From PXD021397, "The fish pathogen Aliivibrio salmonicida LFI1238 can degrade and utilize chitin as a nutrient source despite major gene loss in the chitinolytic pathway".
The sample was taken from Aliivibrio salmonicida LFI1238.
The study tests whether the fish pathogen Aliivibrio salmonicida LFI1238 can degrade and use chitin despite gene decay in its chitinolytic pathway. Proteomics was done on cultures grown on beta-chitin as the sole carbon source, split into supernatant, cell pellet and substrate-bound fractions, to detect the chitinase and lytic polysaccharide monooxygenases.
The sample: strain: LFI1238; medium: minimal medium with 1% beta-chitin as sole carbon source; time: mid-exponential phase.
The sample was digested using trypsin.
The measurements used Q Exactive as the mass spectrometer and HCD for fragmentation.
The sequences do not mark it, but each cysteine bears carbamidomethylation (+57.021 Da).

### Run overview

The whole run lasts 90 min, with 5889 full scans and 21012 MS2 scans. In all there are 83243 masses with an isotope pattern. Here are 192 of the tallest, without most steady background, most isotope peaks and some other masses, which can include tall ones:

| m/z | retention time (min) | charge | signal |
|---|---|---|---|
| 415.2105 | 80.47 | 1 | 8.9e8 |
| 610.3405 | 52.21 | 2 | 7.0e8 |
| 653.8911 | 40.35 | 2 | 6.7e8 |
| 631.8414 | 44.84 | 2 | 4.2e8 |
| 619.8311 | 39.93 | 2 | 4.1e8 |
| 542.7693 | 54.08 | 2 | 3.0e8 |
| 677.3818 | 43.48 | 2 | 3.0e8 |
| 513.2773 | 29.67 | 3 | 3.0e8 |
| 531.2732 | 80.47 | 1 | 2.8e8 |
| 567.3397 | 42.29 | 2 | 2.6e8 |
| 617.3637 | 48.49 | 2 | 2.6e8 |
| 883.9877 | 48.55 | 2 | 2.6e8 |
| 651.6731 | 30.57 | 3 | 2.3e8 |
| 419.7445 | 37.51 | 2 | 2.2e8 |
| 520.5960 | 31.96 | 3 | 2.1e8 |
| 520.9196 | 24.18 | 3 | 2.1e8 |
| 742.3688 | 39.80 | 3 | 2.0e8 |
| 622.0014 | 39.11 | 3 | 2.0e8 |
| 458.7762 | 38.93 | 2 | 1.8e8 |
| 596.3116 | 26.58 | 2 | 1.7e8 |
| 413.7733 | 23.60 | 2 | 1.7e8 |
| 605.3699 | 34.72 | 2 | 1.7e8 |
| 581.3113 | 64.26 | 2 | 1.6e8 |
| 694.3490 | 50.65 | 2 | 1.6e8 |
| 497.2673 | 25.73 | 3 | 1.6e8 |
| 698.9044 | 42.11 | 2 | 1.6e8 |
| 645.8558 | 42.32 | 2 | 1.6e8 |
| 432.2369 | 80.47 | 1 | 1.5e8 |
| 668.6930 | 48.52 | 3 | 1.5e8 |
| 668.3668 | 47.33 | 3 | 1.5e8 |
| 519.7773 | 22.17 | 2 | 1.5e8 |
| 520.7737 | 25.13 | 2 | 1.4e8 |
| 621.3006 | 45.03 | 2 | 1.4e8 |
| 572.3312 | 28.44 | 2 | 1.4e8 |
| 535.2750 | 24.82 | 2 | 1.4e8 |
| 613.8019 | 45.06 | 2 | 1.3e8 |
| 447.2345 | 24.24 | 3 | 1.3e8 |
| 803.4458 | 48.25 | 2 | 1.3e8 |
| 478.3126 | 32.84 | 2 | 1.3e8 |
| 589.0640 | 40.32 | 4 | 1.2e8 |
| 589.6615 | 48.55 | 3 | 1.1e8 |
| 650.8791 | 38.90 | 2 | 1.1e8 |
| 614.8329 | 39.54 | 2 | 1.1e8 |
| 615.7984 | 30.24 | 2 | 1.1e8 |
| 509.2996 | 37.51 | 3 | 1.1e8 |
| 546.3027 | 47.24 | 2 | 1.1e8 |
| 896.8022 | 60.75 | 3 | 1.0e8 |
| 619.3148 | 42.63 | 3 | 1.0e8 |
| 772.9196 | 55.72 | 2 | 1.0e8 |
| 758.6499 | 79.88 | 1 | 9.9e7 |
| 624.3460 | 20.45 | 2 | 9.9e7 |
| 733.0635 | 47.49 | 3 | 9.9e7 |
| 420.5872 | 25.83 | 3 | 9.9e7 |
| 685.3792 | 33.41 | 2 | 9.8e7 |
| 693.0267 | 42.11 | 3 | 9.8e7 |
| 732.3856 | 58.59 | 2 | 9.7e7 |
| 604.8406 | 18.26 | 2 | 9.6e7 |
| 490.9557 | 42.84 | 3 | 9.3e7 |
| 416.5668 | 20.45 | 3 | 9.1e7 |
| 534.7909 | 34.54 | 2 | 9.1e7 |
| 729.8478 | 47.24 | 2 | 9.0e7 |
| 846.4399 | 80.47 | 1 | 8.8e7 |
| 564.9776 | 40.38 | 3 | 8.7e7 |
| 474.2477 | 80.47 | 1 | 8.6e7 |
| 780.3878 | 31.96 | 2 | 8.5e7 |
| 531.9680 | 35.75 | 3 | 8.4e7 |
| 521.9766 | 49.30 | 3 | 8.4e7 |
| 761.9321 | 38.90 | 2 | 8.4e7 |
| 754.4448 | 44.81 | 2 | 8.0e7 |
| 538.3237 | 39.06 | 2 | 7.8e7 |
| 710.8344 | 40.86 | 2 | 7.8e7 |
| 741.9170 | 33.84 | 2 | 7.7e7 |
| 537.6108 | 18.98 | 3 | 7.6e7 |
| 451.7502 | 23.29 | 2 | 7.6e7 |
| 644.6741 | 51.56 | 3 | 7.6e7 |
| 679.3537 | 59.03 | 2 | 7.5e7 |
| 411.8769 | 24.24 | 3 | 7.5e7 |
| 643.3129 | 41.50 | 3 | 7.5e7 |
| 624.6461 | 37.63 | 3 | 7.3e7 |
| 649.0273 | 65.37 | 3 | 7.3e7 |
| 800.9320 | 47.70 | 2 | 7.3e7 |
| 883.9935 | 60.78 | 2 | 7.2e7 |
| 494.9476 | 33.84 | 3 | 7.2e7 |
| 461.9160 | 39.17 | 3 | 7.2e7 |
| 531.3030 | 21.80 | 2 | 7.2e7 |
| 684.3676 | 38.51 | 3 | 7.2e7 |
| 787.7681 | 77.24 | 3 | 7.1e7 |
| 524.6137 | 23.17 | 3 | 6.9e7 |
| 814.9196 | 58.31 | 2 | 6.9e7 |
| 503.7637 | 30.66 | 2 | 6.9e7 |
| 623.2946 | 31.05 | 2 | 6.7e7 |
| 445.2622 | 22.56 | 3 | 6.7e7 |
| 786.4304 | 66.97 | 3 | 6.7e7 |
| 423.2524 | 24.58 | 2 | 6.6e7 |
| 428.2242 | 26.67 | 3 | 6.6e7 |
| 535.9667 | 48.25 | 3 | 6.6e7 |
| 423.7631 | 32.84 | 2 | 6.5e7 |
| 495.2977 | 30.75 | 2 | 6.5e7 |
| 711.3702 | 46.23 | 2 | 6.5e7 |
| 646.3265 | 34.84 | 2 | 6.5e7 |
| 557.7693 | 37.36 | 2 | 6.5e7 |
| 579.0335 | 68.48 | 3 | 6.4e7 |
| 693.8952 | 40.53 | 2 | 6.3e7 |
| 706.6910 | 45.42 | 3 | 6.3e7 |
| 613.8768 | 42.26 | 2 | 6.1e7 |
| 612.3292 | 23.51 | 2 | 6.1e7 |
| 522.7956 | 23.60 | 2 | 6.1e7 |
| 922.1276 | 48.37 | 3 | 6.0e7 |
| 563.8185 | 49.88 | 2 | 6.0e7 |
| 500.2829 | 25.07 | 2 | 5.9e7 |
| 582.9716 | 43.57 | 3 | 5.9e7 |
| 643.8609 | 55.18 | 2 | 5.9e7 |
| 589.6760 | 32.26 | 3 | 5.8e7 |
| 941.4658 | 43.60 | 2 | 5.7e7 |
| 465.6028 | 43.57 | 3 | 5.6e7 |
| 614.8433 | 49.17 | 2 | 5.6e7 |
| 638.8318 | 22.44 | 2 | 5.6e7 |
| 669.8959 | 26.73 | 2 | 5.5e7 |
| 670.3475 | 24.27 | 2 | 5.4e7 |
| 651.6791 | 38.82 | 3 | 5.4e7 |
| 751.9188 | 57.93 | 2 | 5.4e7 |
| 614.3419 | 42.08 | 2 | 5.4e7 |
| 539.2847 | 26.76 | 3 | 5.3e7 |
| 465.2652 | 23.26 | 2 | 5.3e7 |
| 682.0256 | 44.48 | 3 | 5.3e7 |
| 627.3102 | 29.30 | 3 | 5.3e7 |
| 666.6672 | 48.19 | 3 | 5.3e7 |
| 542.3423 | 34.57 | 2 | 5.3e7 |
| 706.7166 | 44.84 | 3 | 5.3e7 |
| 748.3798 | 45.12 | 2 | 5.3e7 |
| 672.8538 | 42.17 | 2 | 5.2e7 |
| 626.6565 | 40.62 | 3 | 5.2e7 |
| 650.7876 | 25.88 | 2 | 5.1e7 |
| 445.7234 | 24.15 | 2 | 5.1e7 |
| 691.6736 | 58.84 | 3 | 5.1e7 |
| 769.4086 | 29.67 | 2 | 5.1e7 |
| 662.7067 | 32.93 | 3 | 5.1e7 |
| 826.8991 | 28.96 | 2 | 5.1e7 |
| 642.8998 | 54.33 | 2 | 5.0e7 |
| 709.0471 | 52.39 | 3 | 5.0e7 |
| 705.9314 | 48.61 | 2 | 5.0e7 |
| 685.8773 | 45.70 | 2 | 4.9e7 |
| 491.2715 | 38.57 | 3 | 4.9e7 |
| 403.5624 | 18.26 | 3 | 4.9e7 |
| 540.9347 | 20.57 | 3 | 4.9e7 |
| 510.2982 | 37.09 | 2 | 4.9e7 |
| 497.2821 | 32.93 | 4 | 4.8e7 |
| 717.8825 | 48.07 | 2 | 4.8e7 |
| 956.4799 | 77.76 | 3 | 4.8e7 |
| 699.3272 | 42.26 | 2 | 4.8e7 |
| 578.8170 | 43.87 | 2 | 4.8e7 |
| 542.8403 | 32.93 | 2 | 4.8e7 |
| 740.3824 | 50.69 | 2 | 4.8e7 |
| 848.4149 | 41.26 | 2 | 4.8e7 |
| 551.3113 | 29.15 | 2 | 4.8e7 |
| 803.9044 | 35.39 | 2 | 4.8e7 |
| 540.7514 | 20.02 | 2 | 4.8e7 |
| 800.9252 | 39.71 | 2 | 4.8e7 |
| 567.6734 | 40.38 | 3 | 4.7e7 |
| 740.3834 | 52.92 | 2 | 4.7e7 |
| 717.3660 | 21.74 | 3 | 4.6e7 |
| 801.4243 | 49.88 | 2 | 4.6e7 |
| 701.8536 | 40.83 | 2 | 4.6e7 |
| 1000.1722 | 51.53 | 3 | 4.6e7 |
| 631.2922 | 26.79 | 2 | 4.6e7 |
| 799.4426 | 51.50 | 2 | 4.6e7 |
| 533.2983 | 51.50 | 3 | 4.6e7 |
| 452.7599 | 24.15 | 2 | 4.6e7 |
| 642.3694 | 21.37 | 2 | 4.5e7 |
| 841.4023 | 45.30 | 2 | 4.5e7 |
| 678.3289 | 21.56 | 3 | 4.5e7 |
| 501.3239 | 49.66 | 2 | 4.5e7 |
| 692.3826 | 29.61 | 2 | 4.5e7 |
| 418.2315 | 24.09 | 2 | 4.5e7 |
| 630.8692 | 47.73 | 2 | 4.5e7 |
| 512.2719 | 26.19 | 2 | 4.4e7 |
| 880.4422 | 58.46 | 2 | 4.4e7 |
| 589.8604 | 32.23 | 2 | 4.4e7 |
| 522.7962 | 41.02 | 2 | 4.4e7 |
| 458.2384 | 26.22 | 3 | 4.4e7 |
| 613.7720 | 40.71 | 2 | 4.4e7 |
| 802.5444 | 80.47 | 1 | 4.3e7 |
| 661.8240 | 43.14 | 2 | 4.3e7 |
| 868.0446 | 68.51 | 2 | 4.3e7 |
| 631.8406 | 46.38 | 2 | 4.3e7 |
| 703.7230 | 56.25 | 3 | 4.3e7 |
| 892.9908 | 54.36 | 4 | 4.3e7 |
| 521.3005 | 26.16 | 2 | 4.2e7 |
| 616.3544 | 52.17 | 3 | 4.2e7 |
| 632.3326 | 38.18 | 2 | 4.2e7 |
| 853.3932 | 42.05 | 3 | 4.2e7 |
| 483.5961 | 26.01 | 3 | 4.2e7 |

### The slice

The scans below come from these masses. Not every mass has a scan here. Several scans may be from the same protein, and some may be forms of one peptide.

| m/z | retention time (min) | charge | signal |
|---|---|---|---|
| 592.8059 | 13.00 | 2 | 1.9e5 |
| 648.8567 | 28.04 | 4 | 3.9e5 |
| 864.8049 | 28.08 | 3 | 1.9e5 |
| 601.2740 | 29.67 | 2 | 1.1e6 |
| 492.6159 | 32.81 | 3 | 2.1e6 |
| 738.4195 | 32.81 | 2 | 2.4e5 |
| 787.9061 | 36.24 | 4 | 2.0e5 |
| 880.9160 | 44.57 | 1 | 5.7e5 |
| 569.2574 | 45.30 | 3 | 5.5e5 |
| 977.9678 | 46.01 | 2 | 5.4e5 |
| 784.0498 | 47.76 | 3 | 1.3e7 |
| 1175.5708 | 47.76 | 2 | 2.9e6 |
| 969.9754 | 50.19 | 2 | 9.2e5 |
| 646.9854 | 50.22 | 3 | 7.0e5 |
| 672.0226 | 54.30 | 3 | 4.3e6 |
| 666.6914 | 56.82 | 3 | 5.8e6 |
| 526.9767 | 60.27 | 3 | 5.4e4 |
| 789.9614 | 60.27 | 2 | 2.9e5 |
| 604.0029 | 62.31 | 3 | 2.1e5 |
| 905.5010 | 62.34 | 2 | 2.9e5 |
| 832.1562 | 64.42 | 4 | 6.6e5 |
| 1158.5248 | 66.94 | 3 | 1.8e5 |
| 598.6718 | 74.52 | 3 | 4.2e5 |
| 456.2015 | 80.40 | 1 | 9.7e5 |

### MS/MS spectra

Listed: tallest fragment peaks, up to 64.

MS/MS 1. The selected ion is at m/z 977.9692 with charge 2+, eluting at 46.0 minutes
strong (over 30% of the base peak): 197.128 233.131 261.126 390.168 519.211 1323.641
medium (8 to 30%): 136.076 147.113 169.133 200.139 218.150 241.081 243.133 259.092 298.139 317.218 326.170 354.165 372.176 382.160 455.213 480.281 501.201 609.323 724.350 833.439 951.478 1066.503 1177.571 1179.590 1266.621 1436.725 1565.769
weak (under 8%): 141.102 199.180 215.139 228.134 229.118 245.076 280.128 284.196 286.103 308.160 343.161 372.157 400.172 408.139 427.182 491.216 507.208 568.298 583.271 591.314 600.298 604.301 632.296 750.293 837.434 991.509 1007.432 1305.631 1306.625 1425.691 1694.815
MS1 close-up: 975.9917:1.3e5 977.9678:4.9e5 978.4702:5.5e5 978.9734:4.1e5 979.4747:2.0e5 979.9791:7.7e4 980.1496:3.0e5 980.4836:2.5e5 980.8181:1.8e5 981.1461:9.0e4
Candidate peptides:
  M(ox)LEEIGSLDNIDEYVAK | 99%
Identified fragments: 261.126 = b2, 233.131 = a2, 390.168 = b3, 1323.641 = y12, 519.211 = b4, 197.128 = b2-CH4SO, 326.170 = b3-CH4SO, 218.150 = y2, 259.092 = internal EE, 480.281 = y4, 1066.503 = y9, 455.213 = b4-CH4SO, 724.350 = y6, 609.323 = y5, 372.176 = internal LEE, 1436.725 = y13, 951.478 = y8, 147.113 = y1, 317.218 = y3, 1266.621 = y11, 136.076 = immonium Y, 501.201 = b4-H2O, 1179.590 = y10, 243.133 = internal LE, 200.139 = y2-H2O, 1565.769 = y14, 241.081 = internal EE-H2O, 354.165 = internal LEE-H2O, 408.139 = internal DEY, 372.157 = b3-H2O, 604.301 = a5, 491.216 = a4, 837.434 = y7, 632.296 = b5, 343.161 = internal LDN, 215.139 = internal LE-CO, 568.298 = b5-CH4SO, 245.076 = internal DE, 1306.625 = y12-NH3, 228.134 = internal NI, 1694.815 = y15, 591.314 = y5-H2O, 1305.631 = y12-H2O, 507.208 = internal DEYV, 229.118 = internal LD

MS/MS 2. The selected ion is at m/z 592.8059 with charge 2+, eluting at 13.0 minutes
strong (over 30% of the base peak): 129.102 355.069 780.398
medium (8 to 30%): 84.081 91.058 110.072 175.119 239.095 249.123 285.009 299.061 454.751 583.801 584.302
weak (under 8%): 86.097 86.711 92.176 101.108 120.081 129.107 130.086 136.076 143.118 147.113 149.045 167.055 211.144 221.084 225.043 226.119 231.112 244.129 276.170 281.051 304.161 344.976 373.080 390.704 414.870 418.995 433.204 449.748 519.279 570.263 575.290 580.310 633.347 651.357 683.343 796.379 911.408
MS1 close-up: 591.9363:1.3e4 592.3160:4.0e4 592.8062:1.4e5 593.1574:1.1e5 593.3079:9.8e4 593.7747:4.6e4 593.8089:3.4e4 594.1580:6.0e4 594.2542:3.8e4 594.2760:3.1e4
Candidate peptides:
  EFKPLHERE | 99%
Identified fragments: 780.398 = y6, 84.081 = immonium K-NH3, 584.302 = prec-H2O²⁺ 13C, 583.801 = prec-H2O²⁺, 110.072 = immonium H, 249.123 = a2, 454.751 = y7²⁺, 570.263 = y4, 120.081 = immonium F, 304.161 = y2, 390.704 = y6²⁺, 683.343 = y5, 519.279 = b8²⁺, 86.097 = immonium L/I, 433.204 = y3, 101.108 = immonium K, 633.347 = internal PLHER

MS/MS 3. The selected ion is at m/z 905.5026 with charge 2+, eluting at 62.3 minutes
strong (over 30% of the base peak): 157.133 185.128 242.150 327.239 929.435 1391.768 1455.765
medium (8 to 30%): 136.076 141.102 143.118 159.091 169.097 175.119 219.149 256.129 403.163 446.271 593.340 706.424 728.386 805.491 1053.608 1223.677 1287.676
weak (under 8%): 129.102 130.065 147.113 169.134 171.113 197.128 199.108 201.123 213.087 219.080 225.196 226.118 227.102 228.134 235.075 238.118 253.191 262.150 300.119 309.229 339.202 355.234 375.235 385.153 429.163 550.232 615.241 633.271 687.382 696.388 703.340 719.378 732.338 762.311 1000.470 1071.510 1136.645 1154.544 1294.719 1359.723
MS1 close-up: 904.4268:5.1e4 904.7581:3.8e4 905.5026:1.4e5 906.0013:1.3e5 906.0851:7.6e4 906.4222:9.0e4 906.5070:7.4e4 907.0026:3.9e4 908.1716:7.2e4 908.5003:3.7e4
Candidate peptides:
  AIGIPASM(ox)FTVIFALSR | 99%
Identified fragments: 242.150 = b3, 1391.768 = y13-CH4SO, 185.128 = b2, 327.239 = a4, 157.133 = a2, 1455.765 = y13, 143.118 = internal IG-CO, 728.386 = y13²⁺, 1053.608 = y9, 706.424 = y6, 169.097 = internal PA, 593.340 = y5, 141.102 = internal PA-CO, 805.491 = y7, 1223.677 = y11-CH4SO, 256.129 = internal PAS, 1287.676 = y11, 446.271 = y4, 175.119 = y1, 403.163 = internal PASM(ox), 696.388 = y13-CH4SO²⁺, 719.378 = y13-H2O²⁺, 355.234 = b4, 339.202 = internal GIPA, 262.150 = y2, 1294.719 = y12-CH4SO, 550.232 = internal PASM(ox)F, 1136.645 = y10-CH4SO, 201.123 = internal TV, 171.113 = internal IG, 375.235 = y3, 238.118 = internal PAS-H2O, 235.075 = internal SM(ox)

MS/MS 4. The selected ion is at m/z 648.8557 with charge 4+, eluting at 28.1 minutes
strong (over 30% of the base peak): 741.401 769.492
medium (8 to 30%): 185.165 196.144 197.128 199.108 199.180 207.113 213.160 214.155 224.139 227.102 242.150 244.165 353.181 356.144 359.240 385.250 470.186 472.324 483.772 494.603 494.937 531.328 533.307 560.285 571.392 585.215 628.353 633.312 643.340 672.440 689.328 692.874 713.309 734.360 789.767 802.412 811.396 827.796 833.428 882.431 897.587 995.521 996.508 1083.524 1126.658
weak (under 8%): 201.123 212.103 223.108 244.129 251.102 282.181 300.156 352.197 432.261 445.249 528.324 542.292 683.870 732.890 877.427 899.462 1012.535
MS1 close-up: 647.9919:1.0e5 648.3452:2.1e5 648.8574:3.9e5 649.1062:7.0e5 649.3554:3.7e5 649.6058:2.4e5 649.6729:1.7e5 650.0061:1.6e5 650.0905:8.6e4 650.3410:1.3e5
Candidate peptides:
  QLQTGGKDALVPEENDKPTVIALR | 99%
Identified fragments: 741.401 = y13²⁺, 769.492 = y7, 185.165 = internal LV-CO, 585.215 = internal PEEND, 227.102 = internal PE, 494.937 = y13³⁺ 13C, 199.108 = internal PT, 494.603 = y13³⁺, 197.128 = internal VP, 214.155 = a2, 897.587 = y8, 713.309 = internal PEENDK, 472.324 = y4, 213.160 = internal LV, 672.440 = y6, 882.431 = b9-NH3, 628.353 = y11²⁺, 356.144 = internal PEE, 571.392 = y5, 224.139 = b2-H2O, 359.240 = y3, 692.874 = y12²⁺, 995.521 = b10-NH3, 811.396 = b8-NH3, 1126.658 = y10, 385.250 = y7²⁺, 242.150 = b2, 470.186 = internal PEEN, 353.181 = b3-NH3, 683.870 = y12-H2O²⁺, 352.197 = b3-H2O, 732.890 = y13-NH3²⁺, 201.123 = internal TV, 244.129 = internal KD, 300.156 = internal DAL, 1012.535 = b10, 899.462 = b9

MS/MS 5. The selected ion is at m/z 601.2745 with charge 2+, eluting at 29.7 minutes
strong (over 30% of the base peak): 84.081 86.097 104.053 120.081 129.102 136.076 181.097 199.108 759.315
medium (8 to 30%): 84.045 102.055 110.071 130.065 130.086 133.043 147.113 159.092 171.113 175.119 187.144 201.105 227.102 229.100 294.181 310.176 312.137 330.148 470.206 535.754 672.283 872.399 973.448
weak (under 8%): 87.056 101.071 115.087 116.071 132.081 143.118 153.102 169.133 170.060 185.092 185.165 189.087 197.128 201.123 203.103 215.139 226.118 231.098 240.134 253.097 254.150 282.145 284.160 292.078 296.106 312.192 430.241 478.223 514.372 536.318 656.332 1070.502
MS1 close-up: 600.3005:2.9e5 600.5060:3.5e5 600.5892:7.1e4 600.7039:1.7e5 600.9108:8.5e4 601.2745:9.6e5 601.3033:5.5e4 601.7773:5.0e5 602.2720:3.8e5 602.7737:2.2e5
Candidate peptides:
  MPTLSAMCYK | 99%
Identified fragments: 104.053 = immonium M, 86.097 = immonium L/I, 129.102 = y1-H2O, 181.097 = internal PT-H2O, 759.315 = y6, 84.081 = immonium K-NH3, 199.108 = internal PT, 136.076 = immonium Y, 171.113 = internal PT-CO, 147.113 = y1, 330.148 = b3, 872.399 = y7, 187.144 = internal TL-CO, 470.206 = y3, 973.448 = y8, 201.105 = a2, 310.176 = y2, 130.086 = y1-NH3, 535.754 = y9²⁺, 672.283 = y5, 229.100 = b2, 312.137 = b3-H2O, 294.181 = internal PTL-H2O, 133.043 = immonium C(cam), 215.139 = internal TL, 1070.502 = y9, 201.123 = internal LS, 197.128 = internal TL-H2O, 312.192 = internal PTL, 292.078 = internal MC, 478.223 = y8-H2O²⁺

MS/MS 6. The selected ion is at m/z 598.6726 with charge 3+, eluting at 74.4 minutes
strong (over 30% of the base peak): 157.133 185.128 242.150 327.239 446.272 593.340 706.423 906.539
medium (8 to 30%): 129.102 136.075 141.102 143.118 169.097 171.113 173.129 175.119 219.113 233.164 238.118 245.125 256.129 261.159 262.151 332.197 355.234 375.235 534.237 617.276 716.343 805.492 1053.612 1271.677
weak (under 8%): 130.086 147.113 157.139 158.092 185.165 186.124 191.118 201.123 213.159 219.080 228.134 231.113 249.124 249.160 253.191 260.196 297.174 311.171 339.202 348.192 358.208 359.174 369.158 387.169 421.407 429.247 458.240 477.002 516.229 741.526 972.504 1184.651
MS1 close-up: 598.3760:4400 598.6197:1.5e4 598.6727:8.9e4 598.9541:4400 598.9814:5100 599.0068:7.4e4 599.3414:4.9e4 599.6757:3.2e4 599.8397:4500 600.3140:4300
Compared with scan 3, this peptide measures about 15.99 Da lighter. Shared peaks include that scan's y1, y2, y3, y4, y5, y6, y7 and y9. Shifted by that mass: that scan's y11 to 1271.677.
Candidate peptides:
  AIGIPASMFTVIFALSR | 99%
Identified fragments: 593.340 = y5, 706.423 = y6, 157.133 = a2, 242.150 = b3, 185.128 = b2, 446.272 = y4, 327.239 = a4, 906.539 = y8, 256.129 = internal PAS, 805.492 = y7, 169.097 = internal PA, 143.118 = internal IG-CO, 375.235 = y3, 175.119 = y1, 262.151 = y2, 141.102 = internal PA-CO, 1271.677 = y11, 1053.612 = y9, 238.118 = internal PAS-H2O, 355.234 = b4, 233.164 = internal IF-CO, 171.113 = internal IG, 534.237 = internal PASMF, 245.125 = y2-NH3, 261.159 = internal IF, 219.113 = internal FA, 173.129 = internal TV-CO, 332.197 = internal IFA, 185.165 = internal VI-CO, 358.208 = y3-NH3, 201.123 = internal TV, 1184.651 = y10, 231.113 = internal FT-H2O, 191.118 = internal FA-CO, 348.192 = internal FTV, 387.169 = internal PASM, 219.080 = internal SM, 158.092 = y1-NH3, 297.174 = y5²⁺, 339.202 = internal GIPA, 429.247 = y4-NH3, 213.159 = internal VI, 249.124 = internal FT

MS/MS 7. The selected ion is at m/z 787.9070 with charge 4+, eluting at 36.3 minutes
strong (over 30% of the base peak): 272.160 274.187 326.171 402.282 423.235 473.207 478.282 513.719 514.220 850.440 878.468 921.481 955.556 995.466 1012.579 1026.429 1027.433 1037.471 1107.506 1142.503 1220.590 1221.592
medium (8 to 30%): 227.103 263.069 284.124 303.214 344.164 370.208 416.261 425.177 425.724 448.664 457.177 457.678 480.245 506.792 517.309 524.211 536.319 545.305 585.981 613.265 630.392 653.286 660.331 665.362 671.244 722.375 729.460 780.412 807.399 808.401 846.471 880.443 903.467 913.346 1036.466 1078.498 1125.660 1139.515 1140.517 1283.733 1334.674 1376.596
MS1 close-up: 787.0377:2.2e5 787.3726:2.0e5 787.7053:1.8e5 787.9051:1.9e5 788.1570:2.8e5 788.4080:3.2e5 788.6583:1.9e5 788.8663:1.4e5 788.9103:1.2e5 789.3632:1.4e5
Candidate peptides:
  ATLHIEGQAPIDM(ox)PVM(ox)EGTIGPEVIDVRK | 99%
Identified fragments: 921.481 = b9, 402.282 = y3, 1012.579 = y9, 326.171 = internal PID, 850.440 = b8, 955.556 = y8, 878.468 = y16²⁺, 473.207 = internal PIDM(ox), 423.235 = b4, 478.282 = y8²⁺, 272.160 = internal GTI, 729.460 = y6, 630.392 = y5, 506.792 = y9²⁺, 665.362 = b6, 517.309 = y4, 536.319 = b5, 780.412 = y14²⁺, 263.069 = internal DM(ox), 846.471 = y16-CH4SO²⁺, 344.164 = internal M(ox)PV, 1125.660 = y10, 1283.733 = y12, 227.103 = internal PE, 903.467 = b9-H2O, 284.124 = internal GPE, 585.981 = y16³⁺, 303.214 = y2, 425.724 = b8²⁺
Apparently also in the isolation window: ADHEAM(ox)QNLILADNFDEAAVR [z=3] - 274.187 = y2, 416.261 = y4, 524.211 = b5, 545.305 = y5, 660.331 = y6, 671.244 = b6, 807.399 = y7, 913.346 = b8, 1026.429 = b9, 1036.466 = y9, 1107.506 = y10, 1139.515 = b10, 1220.590 = y11

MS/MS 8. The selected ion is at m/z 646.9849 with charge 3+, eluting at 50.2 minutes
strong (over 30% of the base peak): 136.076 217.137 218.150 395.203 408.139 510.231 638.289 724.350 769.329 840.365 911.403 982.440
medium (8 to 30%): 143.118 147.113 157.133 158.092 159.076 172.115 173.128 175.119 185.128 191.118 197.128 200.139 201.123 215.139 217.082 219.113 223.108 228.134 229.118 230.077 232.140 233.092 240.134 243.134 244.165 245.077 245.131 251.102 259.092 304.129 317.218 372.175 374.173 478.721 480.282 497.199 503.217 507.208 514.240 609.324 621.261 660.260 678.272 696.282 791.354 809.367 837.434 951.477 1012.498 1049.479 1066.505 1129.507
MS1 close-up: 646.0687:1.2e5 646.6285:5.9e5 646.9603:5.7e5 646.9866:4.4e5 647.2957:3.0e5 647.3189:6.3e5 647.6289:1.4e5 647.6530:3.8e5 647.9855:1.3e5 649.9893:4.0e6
Against scan 1, this peptide measures about 15.99 Da lighter. Recurring here: that scan's y2, y3, y4, y5, y6, y7, y8 and y9. Shifted by that mass: that scan's b2 to 245.131, b3 to 374.173, b4 to 503.217.
Candidate peptides:
  MLEEIGSLDNIDEYVAK | 99%
Identified fragments: 136.076 = immonium Y, 724.350 = y6, 217.137 = a2, 218.150 = y2, 408.139 = internal DEY, 245.131 = b2, 503.217 = b4, 147.113 = y1, 372.175 = internal LEE, 609.324 = y5, 201.123 = y2-NH3, 200.139 = y2-H2O, 480.282 = y4, 374.173 = b3, 317.218 = y3, 837.434 = y7, 1066.505 = y9, 507.208 = internal DEYV, 1049.479 = y9-NH3, 951.477 = y8
Apparently also in the isolation window: YSASASEIFAAAMQDYGR [z=3] - 175.119 = y1, 232.140 = y2, 251.102 = b2, 395.203 = y3, 510.231 = y4, 638.289 = y5, 696.282 = b7, 769.329 = y6, 809.367 = b8, 840.365 = y7, 911.403 = y8, 982.440 = y9, 1129.507 = y10

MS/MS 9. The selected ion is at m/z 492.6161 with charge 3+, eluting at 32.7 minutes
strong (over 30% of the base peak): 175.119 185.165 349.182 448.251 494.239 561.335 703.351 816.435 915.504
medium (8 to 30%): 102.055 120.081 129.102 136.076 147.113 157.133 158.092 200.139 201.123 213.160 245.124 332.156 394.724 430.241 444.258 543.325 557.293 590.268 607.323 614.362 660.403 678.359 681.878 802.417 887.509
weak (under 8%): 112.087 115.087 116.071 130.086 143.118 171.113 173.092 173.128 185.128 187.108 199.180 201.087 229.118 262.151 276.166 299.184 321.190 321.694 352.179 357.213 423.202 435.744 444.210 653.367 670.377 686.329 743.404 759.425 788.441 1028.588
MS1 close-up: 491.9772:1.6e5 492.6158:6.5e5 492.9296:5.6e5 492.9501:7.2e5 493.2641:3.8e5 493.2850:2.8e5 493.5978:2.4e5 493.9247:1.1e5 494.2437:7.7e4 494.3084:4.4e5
Candidate peptides:
  IGNRFDLVLVSSR | 99%
Identified fragments: 561.335 = y5, 448.251 = y4, 703.351 = b6, 349.182 = y3, 816.435 = b7, 185.165 = internal LV-CO, 175.119 = y1, 915.504 = b8, 430.241 = y4-H2O, 681.878 = y12²⁺, 120.081 = immonium F, 213.160 = internal LV, 543.325 = y5-H2O, 158.092 = y1-NH3, 660.403 = y6, 332.156 = y3-NH3, 245.124 = y2-NH3, 201.123 = internal DL-CO, 887.509 = a8, 262.151 = y2, 143.118 = a2, 352.179 = b6²⁺, 686.329 = b6-NH3, 229.118 = internal DL, 112.087 = immonium R-NH3, 1028.588 = b9, 788.441 = a7, 653.367 = y11²⁺, 171.113 = b2, 187.108 = internal VS
Apparently also in the isolation window: AEKDLIEAIAM(ox)TR [z=3] - 201.087 = b2, 276.166 = y2, 423.202 = y3, 444.210 = b4, 494.239 = y4, 557.293 = b5, 607.323 = y5, 670.377 = b6, 678.359 = y6

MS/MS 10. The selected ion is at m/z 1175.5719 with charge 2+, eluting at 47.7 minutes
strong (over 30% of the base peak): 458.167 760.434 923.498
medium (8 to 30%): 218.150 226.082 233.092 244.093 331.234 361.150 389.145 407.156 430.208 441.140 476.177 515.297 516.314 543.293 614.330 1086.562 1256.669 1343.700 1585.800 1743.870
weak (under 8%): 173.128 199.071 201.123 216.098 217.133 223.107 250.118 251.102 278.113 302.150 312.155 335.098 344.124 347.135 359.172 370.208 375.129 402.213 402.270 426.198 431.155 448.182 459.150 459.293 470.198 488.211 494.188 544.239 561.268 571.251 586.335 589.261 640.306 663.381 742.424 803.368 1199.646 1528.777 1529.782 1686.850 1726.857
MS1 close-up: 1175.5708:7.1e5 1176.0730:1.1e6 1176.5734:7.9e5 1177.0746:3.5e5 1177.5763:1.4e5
Candidate peptides:
  ENYSIGTGGQSGIYYPFGGALAK | 99%
Identified fragments: 760.434 = y8, 923.498 = y9, 244.093 = b2, 1086.562 = y10, 476.177 = b4-H2O, 516.314 = y6, 1743.870 = y18, 226.082 = b2-H2O, 1343.700 = y13, 543.293 = internal PFGGAL, 430.208 = internal PFGGA, 1256.669 = y12, 1585.800 = y16, 233.092 = internal YS-H2O, 389.145 = b3-H2O, 407.156 = b3, 218.150 = y2, 331.234 = y3, 459.293 = y5, 589.261 = b5-H2O, 402.270 = y4, 663.381 = y7, 1529.782 = y15 13C, 494.188 = b4, 571.251 = internal YYPF, 278.113 = internal NY, 1528.777 = y15, 223.107 = internal YS-CO, 359.172 = internal PFGG, 302.150 = internal PFG, 1199.646 = y11, 1686.850 = y17, 250.118 = internal NY-CO, 216.098 = a2, 1726.857 = y18-NH3, 251.102 = internal YS, 201.123 = y2-NH3

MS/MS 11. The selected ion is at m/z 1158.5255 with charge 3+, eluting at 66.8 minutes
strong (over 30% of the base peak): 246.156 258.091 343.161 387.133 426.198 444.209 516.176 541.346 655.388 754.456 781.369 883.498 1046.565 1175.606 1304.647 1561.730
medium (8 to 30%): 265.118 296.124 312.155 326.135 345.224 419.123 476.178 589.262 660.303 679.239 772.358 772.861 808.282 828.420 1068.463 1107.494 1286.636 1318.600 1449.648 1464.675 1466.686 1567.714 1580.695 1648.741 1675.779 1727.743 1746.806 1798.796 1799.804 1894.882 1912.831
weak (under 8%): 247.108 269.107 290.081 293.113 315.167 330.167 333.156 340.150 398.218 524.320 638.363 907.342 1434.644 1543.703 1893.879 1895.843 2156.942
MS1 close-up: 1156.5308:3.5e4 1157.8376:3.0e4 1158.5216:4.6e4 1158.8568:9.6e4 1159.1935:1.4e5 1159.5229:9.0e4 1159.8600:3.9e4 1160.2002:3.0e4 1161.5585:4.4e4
Candidate peptides:
  NDLTYAENFLHMMFANPCEEYEVNPVVAR | 99%
Identified fragments: 655.388 = y6, 541.346 = y5, 1561.730 = y13, 1046.565 = y9, 754.456 = y7, 883.498 = y8, 1175.606 = y10, 258.091 = internal PC, 1304.647 = y11, 343.161 = b3, 246.156 = y2, 781.369 = y13²⁺, 516.176 = internal PCEE, 387.133 = internal PCE, 426.198 = b4-H2O, 444.209 = b4, 1912.831 = b16, 345.224 = y3, 1464.675 = y12, 419.123 = internal CEE, 1580.695 = b13, 1675.779 = y14, 1799.804 = b15 13C, 1318.600 = b11, 772.861 = y13-NH3²⁺, 772.358 = y13-H2O²⁺, 808.282 = internal PCEEYE, 1449.648 = b12, 1286.636 = y11-H2O, 326.135 = b3-NH3, 265.118 = internal TY, 1746.806 = y15, 1798.796 = b15, 679.239 = internal PCEEY, 1727.743 = b14, 589.262 = b5-H2O, 660.303 = b6-H2O, 312.155 = internal DLT-H2O, 1068.463 = b9, 1894.882 = y16 13C, 638.363 = y6-NH3, 315.167 = a3, 247.108 = internal TY-H2O, 333.156 = internal FAN, 269.107 = internal HM, 398.218 = internal FLH, 524.320 = y5-NH3, 330.167 = internal DLT, 293.113 = internal EY, 1893.879 = y16, 290.081 = internal CE

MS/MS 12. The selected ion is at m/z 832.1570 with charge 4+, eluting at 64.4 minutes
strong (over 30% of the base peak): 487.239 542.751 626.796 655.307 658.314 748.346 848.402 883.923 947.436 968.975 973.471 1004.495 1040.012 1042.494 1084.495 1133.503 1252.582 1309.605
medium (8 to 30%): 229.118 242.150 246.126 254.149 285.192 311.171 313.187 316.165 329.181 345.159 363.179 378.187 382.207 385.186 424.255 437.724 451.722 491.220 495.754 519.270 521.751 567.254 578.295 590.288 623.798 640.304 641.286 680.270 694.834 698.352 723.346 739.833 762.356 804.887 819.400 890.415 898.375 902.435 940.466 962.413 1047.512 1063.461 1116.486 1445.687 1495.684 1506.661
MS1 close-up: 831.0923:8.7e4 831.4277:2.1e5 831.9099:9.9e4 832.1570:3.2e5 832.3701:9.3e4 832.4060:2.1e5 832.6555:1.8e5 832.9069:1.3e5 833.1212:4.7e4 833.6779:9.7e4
Candidate peptides:
  LAGSSGANPFACIAAGIASLWGPAHGGANEACLR isolated at M+1 | 99%
Identified fragments: 947.436 = y9, 655.307 = y13²⁺, 748.346 = y14²⁺, 1309.605 = y13, 883.923 = y17²⁺, 968.975 = y19²⁺, 626.796 = y12²⁺, 848.402 = y16²⁺, 1252.582 = y12, 542.751 = y10²⁺, 1133.503 = b12, 1084.495 = y10, 658.314 = b8, 1004.495 = y20²⁺, 1040.012 = y21²⁺, 973.471 = b11, 1495.684 = y14, 804.887 = y15²⁺, 890.415 = y8, 519.270 = y4, 345.159 = internal ACI, 242.150 = b3, 1116.486 = b12-NH3, 940.466 = y18²⁺, 902.435 = b10, 640.304 = b8-H2O, 311.171 = b4-H2O, 739.833 = y14-NH3²⁺, 641.286 = b8-NH3, 1445.687 = b16, 313.187 = internal IAAG, 329.181 = b4, 762.356 = y6, 363.179 = internal GPAH, 316.165 = internal PFA

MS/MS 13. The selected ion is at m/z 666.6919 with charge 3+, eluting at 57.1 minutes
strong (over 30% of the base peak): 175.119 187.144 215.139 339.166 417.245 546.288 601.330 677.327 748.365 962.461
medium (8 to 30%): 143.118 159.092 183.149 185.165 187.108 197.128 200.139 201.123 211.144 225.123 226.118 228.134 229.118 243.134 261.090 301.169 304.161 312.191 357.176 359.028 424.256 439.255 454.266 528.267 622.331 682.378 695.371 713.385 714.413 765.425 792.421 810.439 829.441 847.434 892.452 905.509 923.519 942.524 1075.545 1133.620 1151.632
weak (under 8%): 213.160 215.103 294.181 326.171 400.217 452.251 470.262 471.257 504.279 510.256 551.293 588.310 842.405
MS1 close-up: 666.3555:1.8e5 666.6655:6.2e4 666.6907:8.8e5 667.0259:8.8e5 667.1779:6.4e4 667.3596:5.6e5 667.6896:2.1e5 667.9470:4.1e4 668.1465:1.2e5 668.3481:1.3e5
Candidate peptides:
  ELNIKDPLLDVAMELER | 99%
Identified fragments: 748.365 = y6, 677.327 = y5, 175.119 = y1, 215.139 = a2, 962.461 = y8, 339.166 = y5²⁺, 417.245 = y3, 546.288 = y4, 847.434 = y7, 1151.632 = b10, 187.108 = internal DV-CO, 695.371 = b6-H2O, 357.176 = b3, 229.118 = internal LD, 923.519 = b8, 211.144 = internal PL, 243.134 = b2, 183.149 = internal PL-CO, 713.385 = b6, 905.509 = b8-H2O, 225.123 = b2-H2O, 1075.545 = y9, 304.161 = y2, 201.123 = internal LD-CO, 454.266 = internal IKDP, 439.255 = internal DPLL, 810.439 = b7, 1133.620 = b10-H2O, 261.090 = internal ME, 228.134 = internal LN, 200.139 = internal LN-CO, 792.421 = b7-H2O, 452.251 = b4-H2O, 215.103 = internal DV, 471.257 = internal NIKD, 470.262 = b4, 400.217 = y3-NH3, 326.171 = internal DPL

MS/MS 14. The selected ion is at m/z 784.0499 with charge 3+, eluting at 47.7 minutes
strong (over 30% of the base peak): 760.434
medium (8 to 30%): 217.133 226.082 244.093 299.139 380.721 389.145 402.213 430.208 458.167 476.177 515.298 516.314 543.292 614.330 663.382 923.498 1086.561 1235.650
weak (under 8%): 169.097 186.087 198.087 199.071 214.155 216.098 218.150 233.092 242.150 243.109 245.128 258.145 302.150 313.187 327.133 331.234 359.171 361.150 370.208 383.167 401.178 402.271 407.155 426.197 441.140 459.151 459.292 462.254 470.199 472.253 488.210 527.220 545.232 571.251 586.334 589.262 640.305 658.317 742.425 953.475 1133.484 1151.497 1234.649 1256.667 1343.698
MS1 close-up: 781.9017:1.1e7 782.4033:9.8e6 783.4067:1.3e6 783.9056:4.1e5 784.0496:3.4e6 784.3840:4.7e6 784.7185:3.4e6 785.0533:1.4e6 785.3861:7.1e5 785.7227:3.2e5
Same neutral mass as scan 10, at another charge and at about the same time. Recurring here: scan 10's y5, y6, y7, y8, y9, y10, y12 and y13.
Candidate peptides:
  ENYSIGTGGQSGIYYPFGGALAK | 99%
Identified fragments: 760.434 = y8, 1086.561 = y10, 923.498 = y9, 380.721 = y8²⁺, 516.314 = y6, 244.093 = b2, 430.208 = internal PFGGA, 663.382 = y7, 299.139 = internal YY-CO, 543.292 = internal PFGGAL, 476.177 = b4-H2O, 226.082 = b2-H2O, 217.133 = internal PF-CO, 389.145 = b3-H2O, 331.234 = y3, 218.150 = y2, 589.262 = b5-H2O, 407.155 = b3, 571.251 = internal YYPF, 359.171 = internal PFGG, 245.128 = internal PF, 459.292 = y5, 1256.667 = y12, 302.150 = internal PFG, 1133.484 = b12-H2O, 243.109 = internal GGQ, 186.087 = internal GQ, 313.187 = internal GALA, 242.150 = internal GAL, 462.254 = y9²⁺, 1343.698 = y13, 216.098 = a2, 402.271 = y4, 327.133 = internal YY, 1151.497 = b12, 258.145 = internal SIG

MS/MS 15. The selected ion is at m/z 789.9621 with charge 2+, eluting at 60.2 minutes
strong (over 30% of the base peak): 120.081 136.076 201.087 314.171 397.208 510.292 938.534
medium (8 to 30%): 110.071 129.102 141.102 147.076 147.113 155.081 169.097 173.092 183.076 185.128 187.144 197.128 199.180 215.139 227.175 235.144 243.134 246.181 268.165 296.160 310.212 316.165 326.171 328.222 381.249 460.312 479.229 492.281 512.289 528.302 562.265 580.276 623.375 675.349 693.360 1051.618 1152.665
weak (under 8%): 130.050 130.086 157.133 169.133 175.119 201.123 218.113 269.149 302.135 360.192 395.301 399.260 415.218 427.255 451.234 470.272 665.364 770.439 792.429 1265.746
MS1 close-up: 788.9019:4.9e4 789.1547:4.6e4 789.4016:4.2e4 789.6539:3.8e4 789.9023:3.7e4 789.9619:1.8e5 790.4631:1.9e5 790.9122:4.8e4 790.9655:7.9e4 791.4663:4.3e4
Candidate peptides:
  EALLTLPAFYTIVK | 99%
Identified fragments: 201.087 = b2, 938.534 = y8, 314.171 = b3, 136.076 = immonium Y, 510.292 = b5-H2O, 120.081 = immonium F, 173.092 = a2, 1152.665 = y10, 316.165 = internal PAF, 197.128 = internal LT-H2O, 215.139 = internal LT, 310.212 = internal LLT-H2O, 296.160 = b3-H2O, 183.076 = b2-H2O, 580.276 = internal PAFYT, 169.097 = internal PA, 1051.618 = y9, 460.312 = y4, 129.102 = y1-H2O, 693.360 = internal PAFYTI, 147.113 = y1, 199.180 = internal LL-CO, 479.229 = internal PAFY, 623.375 = y5, 187.144 = internal LT-CO, 185.128 = internal AL, 328.222 = internal LLT, 141.102 = internal PA-CO, 227.175 = internal LL, 246.181 = y2, 528.302 = b5, 1265.746 = y11, 770.439 = y6, 130.086 = y1-NH3, 399.260 = a4, 427.255 = b4, 157.133 = internal AL-CO

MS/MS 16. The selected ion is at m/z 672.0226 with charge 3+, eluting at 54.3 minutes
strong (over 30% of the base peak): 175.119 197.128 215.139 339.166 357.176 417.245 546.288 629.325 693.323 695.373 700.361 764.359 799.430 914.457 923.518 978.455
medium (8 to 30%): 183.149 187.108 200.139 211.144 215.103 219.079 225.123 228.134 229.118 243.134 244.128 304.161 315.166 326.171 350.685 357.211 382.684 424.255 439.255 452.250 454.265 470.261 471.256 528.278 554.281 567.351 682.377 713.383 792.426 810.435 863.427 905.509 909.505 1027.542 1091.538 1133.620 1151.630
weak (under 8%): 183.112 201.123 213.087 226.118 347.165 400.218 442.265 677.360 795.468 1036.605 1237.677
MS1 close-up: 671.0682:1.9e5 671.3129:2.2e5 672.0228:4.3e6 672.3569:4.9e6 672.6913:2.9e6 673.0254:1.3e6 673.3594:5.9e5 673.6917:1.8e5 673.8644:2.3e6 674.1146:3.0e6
Relative to scan 13, this peptide measures about 15.99 Da heavier. Shared peaks include that scan's b6, b7, b8, b10, y1, y2, y3 and y4. Moved by the same mass, divided by the ion's charge: scan 13's y5 to 693.323, y5²⁺ to 347.165, y6 to 764.359, y7 to 863.427, y8 to 978.455.
Candidate peptides:
  ELNIKDPLLDVAM(ox)ELER | 99%
Identified fragments: 700.361 = y6-CH4SO, 764.359 = y6, 215.139 = a2, 914.457 = y8-CH4SO, 339.166 = b3-H2O, 978.455 = y8, 175.119 = y1, 693.323 = y5, 629.325 = y5-CH4SO, 546.288 = y4, 695.373 = b6-H2O, 923.518 = b8, 799.430 = y7-CH4SO, 417.245 = y3, 357.176 = b3, 713.383 = b6, 1151.630 = b10, 187.108 = internal DV-CO, 905.509 = b8-H2O, 863.427 = y7, 304.161 = y2, 225.123 = b2-H2O, 243.134 = b2, 454.265 = internal IKDP, 229.118 = internal LD, 439.255 = internal DPLL, 1027.542 = y9-CH4SO, 471.256 = internal NIKD, 200.139 = internal LN-CO, 1091.538 = y9, 1133.620 = b10-H2O, 183.149 = internal PL-CO, 452.250 = b4-H2O, 326.171 = internal DPL, 470.261 = b4, 792.426 = b7-H2O, 211.144 = internal PL, 350.685 = y6-CH4SO²⁺, 810.435 = b7, 244.128 = internal KD, 382.684 = y6²⁺, 357.211 = internal IKD, 528.278 = y4-H2O, 215.103 = internal DV, 228.134 = internal LN, 219.079 = internal AM(ox), 315.166 = y5-CH4SO²⁺, 347.165 = y5²⁺, 442.265 = a4, 400.218 = y3-NH3, 213.087 = internal DP, 201.123 = internal LD-CO, 1237.677 = y11-CH4SO, 1036.605 = b9

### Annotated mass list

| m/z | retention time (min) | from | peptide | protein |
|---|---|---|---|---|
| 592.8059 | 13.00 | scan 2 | EFKPLHERE | gltA |
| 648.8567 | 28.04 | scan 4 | QLQTGGKDALVPEENDKPTVIALR | rpoZ |
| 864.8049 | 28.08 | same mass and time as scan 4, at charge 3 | QLQTGGKDALVPEENDKPTVIALR | rpoZ |
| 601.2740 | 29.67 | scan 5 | MPTLSAMCYK | gltA |
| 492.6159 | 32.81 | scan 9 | IGNRFDLVLVSSR | rpoZ |
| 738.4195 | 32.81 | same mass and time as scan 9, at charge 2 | IGNRFDLVLVSSR | rpoZ |
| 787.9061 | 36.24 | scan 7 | ATLHIEGQAPIDM(ox)PVM(ox)EGTIGPEVIDVRK | gltA |
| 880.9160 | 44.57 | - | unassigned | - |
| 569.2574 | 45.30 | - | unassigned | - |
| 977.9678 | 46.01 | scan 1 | M(ox)LEEIGSLDNIDEYVAK | gltA |
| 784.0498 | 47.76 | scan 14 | ENYSIGTGGQSGIYYPFGGALAK | Immunogenic protein (B6EJP9) |
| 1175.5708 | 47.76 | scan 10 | ENYSIGTGGQSGIYYPFGGALAK | Immunogenic protein (B6EJP9) |
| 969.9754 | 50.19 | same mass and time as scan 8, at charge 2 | MLEEIGSLDNIDEYVAK | gltA |
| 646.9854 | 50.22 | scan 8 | MLEEIGSLDNIDEYVAK | gltA |
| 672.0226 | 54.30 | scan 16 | ELNIKDPLLDVAM(ox)ELER | gltA |
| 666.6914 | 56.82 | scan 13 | ELNIKDPLLDVAMELER | gltA |
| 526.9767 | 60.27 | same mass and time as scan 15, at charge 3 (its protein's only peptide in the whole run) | EALLTLPAFYTIVK | Outer membrane protein (B6EJP2) (rests on one peptide) |
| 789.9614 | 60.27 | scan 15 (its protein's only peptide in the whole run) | EALLTLPAFYTIVK | Outer membrane protein (B6EJP2) (rests on one peptide) |
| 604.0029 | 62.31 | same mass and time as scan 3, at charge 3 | AIGIPASM(ox)FTVIFALSR | gltA |
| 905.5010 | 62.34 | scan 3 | AIGIPASM(ox)FTVIFALSR | gltA |
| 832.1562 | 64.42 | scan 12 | LAGSSGANPFACIAAGIASLWGPAHGGANEACLR isolated at M+1 | gltA |
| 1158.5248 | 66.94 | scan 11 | NDLTYAENFLHMMFANPCEEYEVNPVVAR | gltA |
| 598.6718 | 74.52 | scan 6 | AIGIPASMFTVIFALSR | gltA |
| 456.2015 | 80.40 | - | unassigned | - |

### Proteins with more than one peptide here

- Scans 1, 2, 3, 5, 6, 7, 8, 11, 12, 13 and 16: 8 peptides of Citrate synthase (gltA, B6EHU9). These scans cover residues 6-34, 169-178, 190-218, 241-291, 329-345, 372-388 and 421-429 of its 429 residues.
- Scans 4 and 9: 2 peptides of DNA-directed RNA polymerase subunit omega (rpoZ, B6EPJ3). These scans cover residues 13-25 and 29-52 of its 90 residues.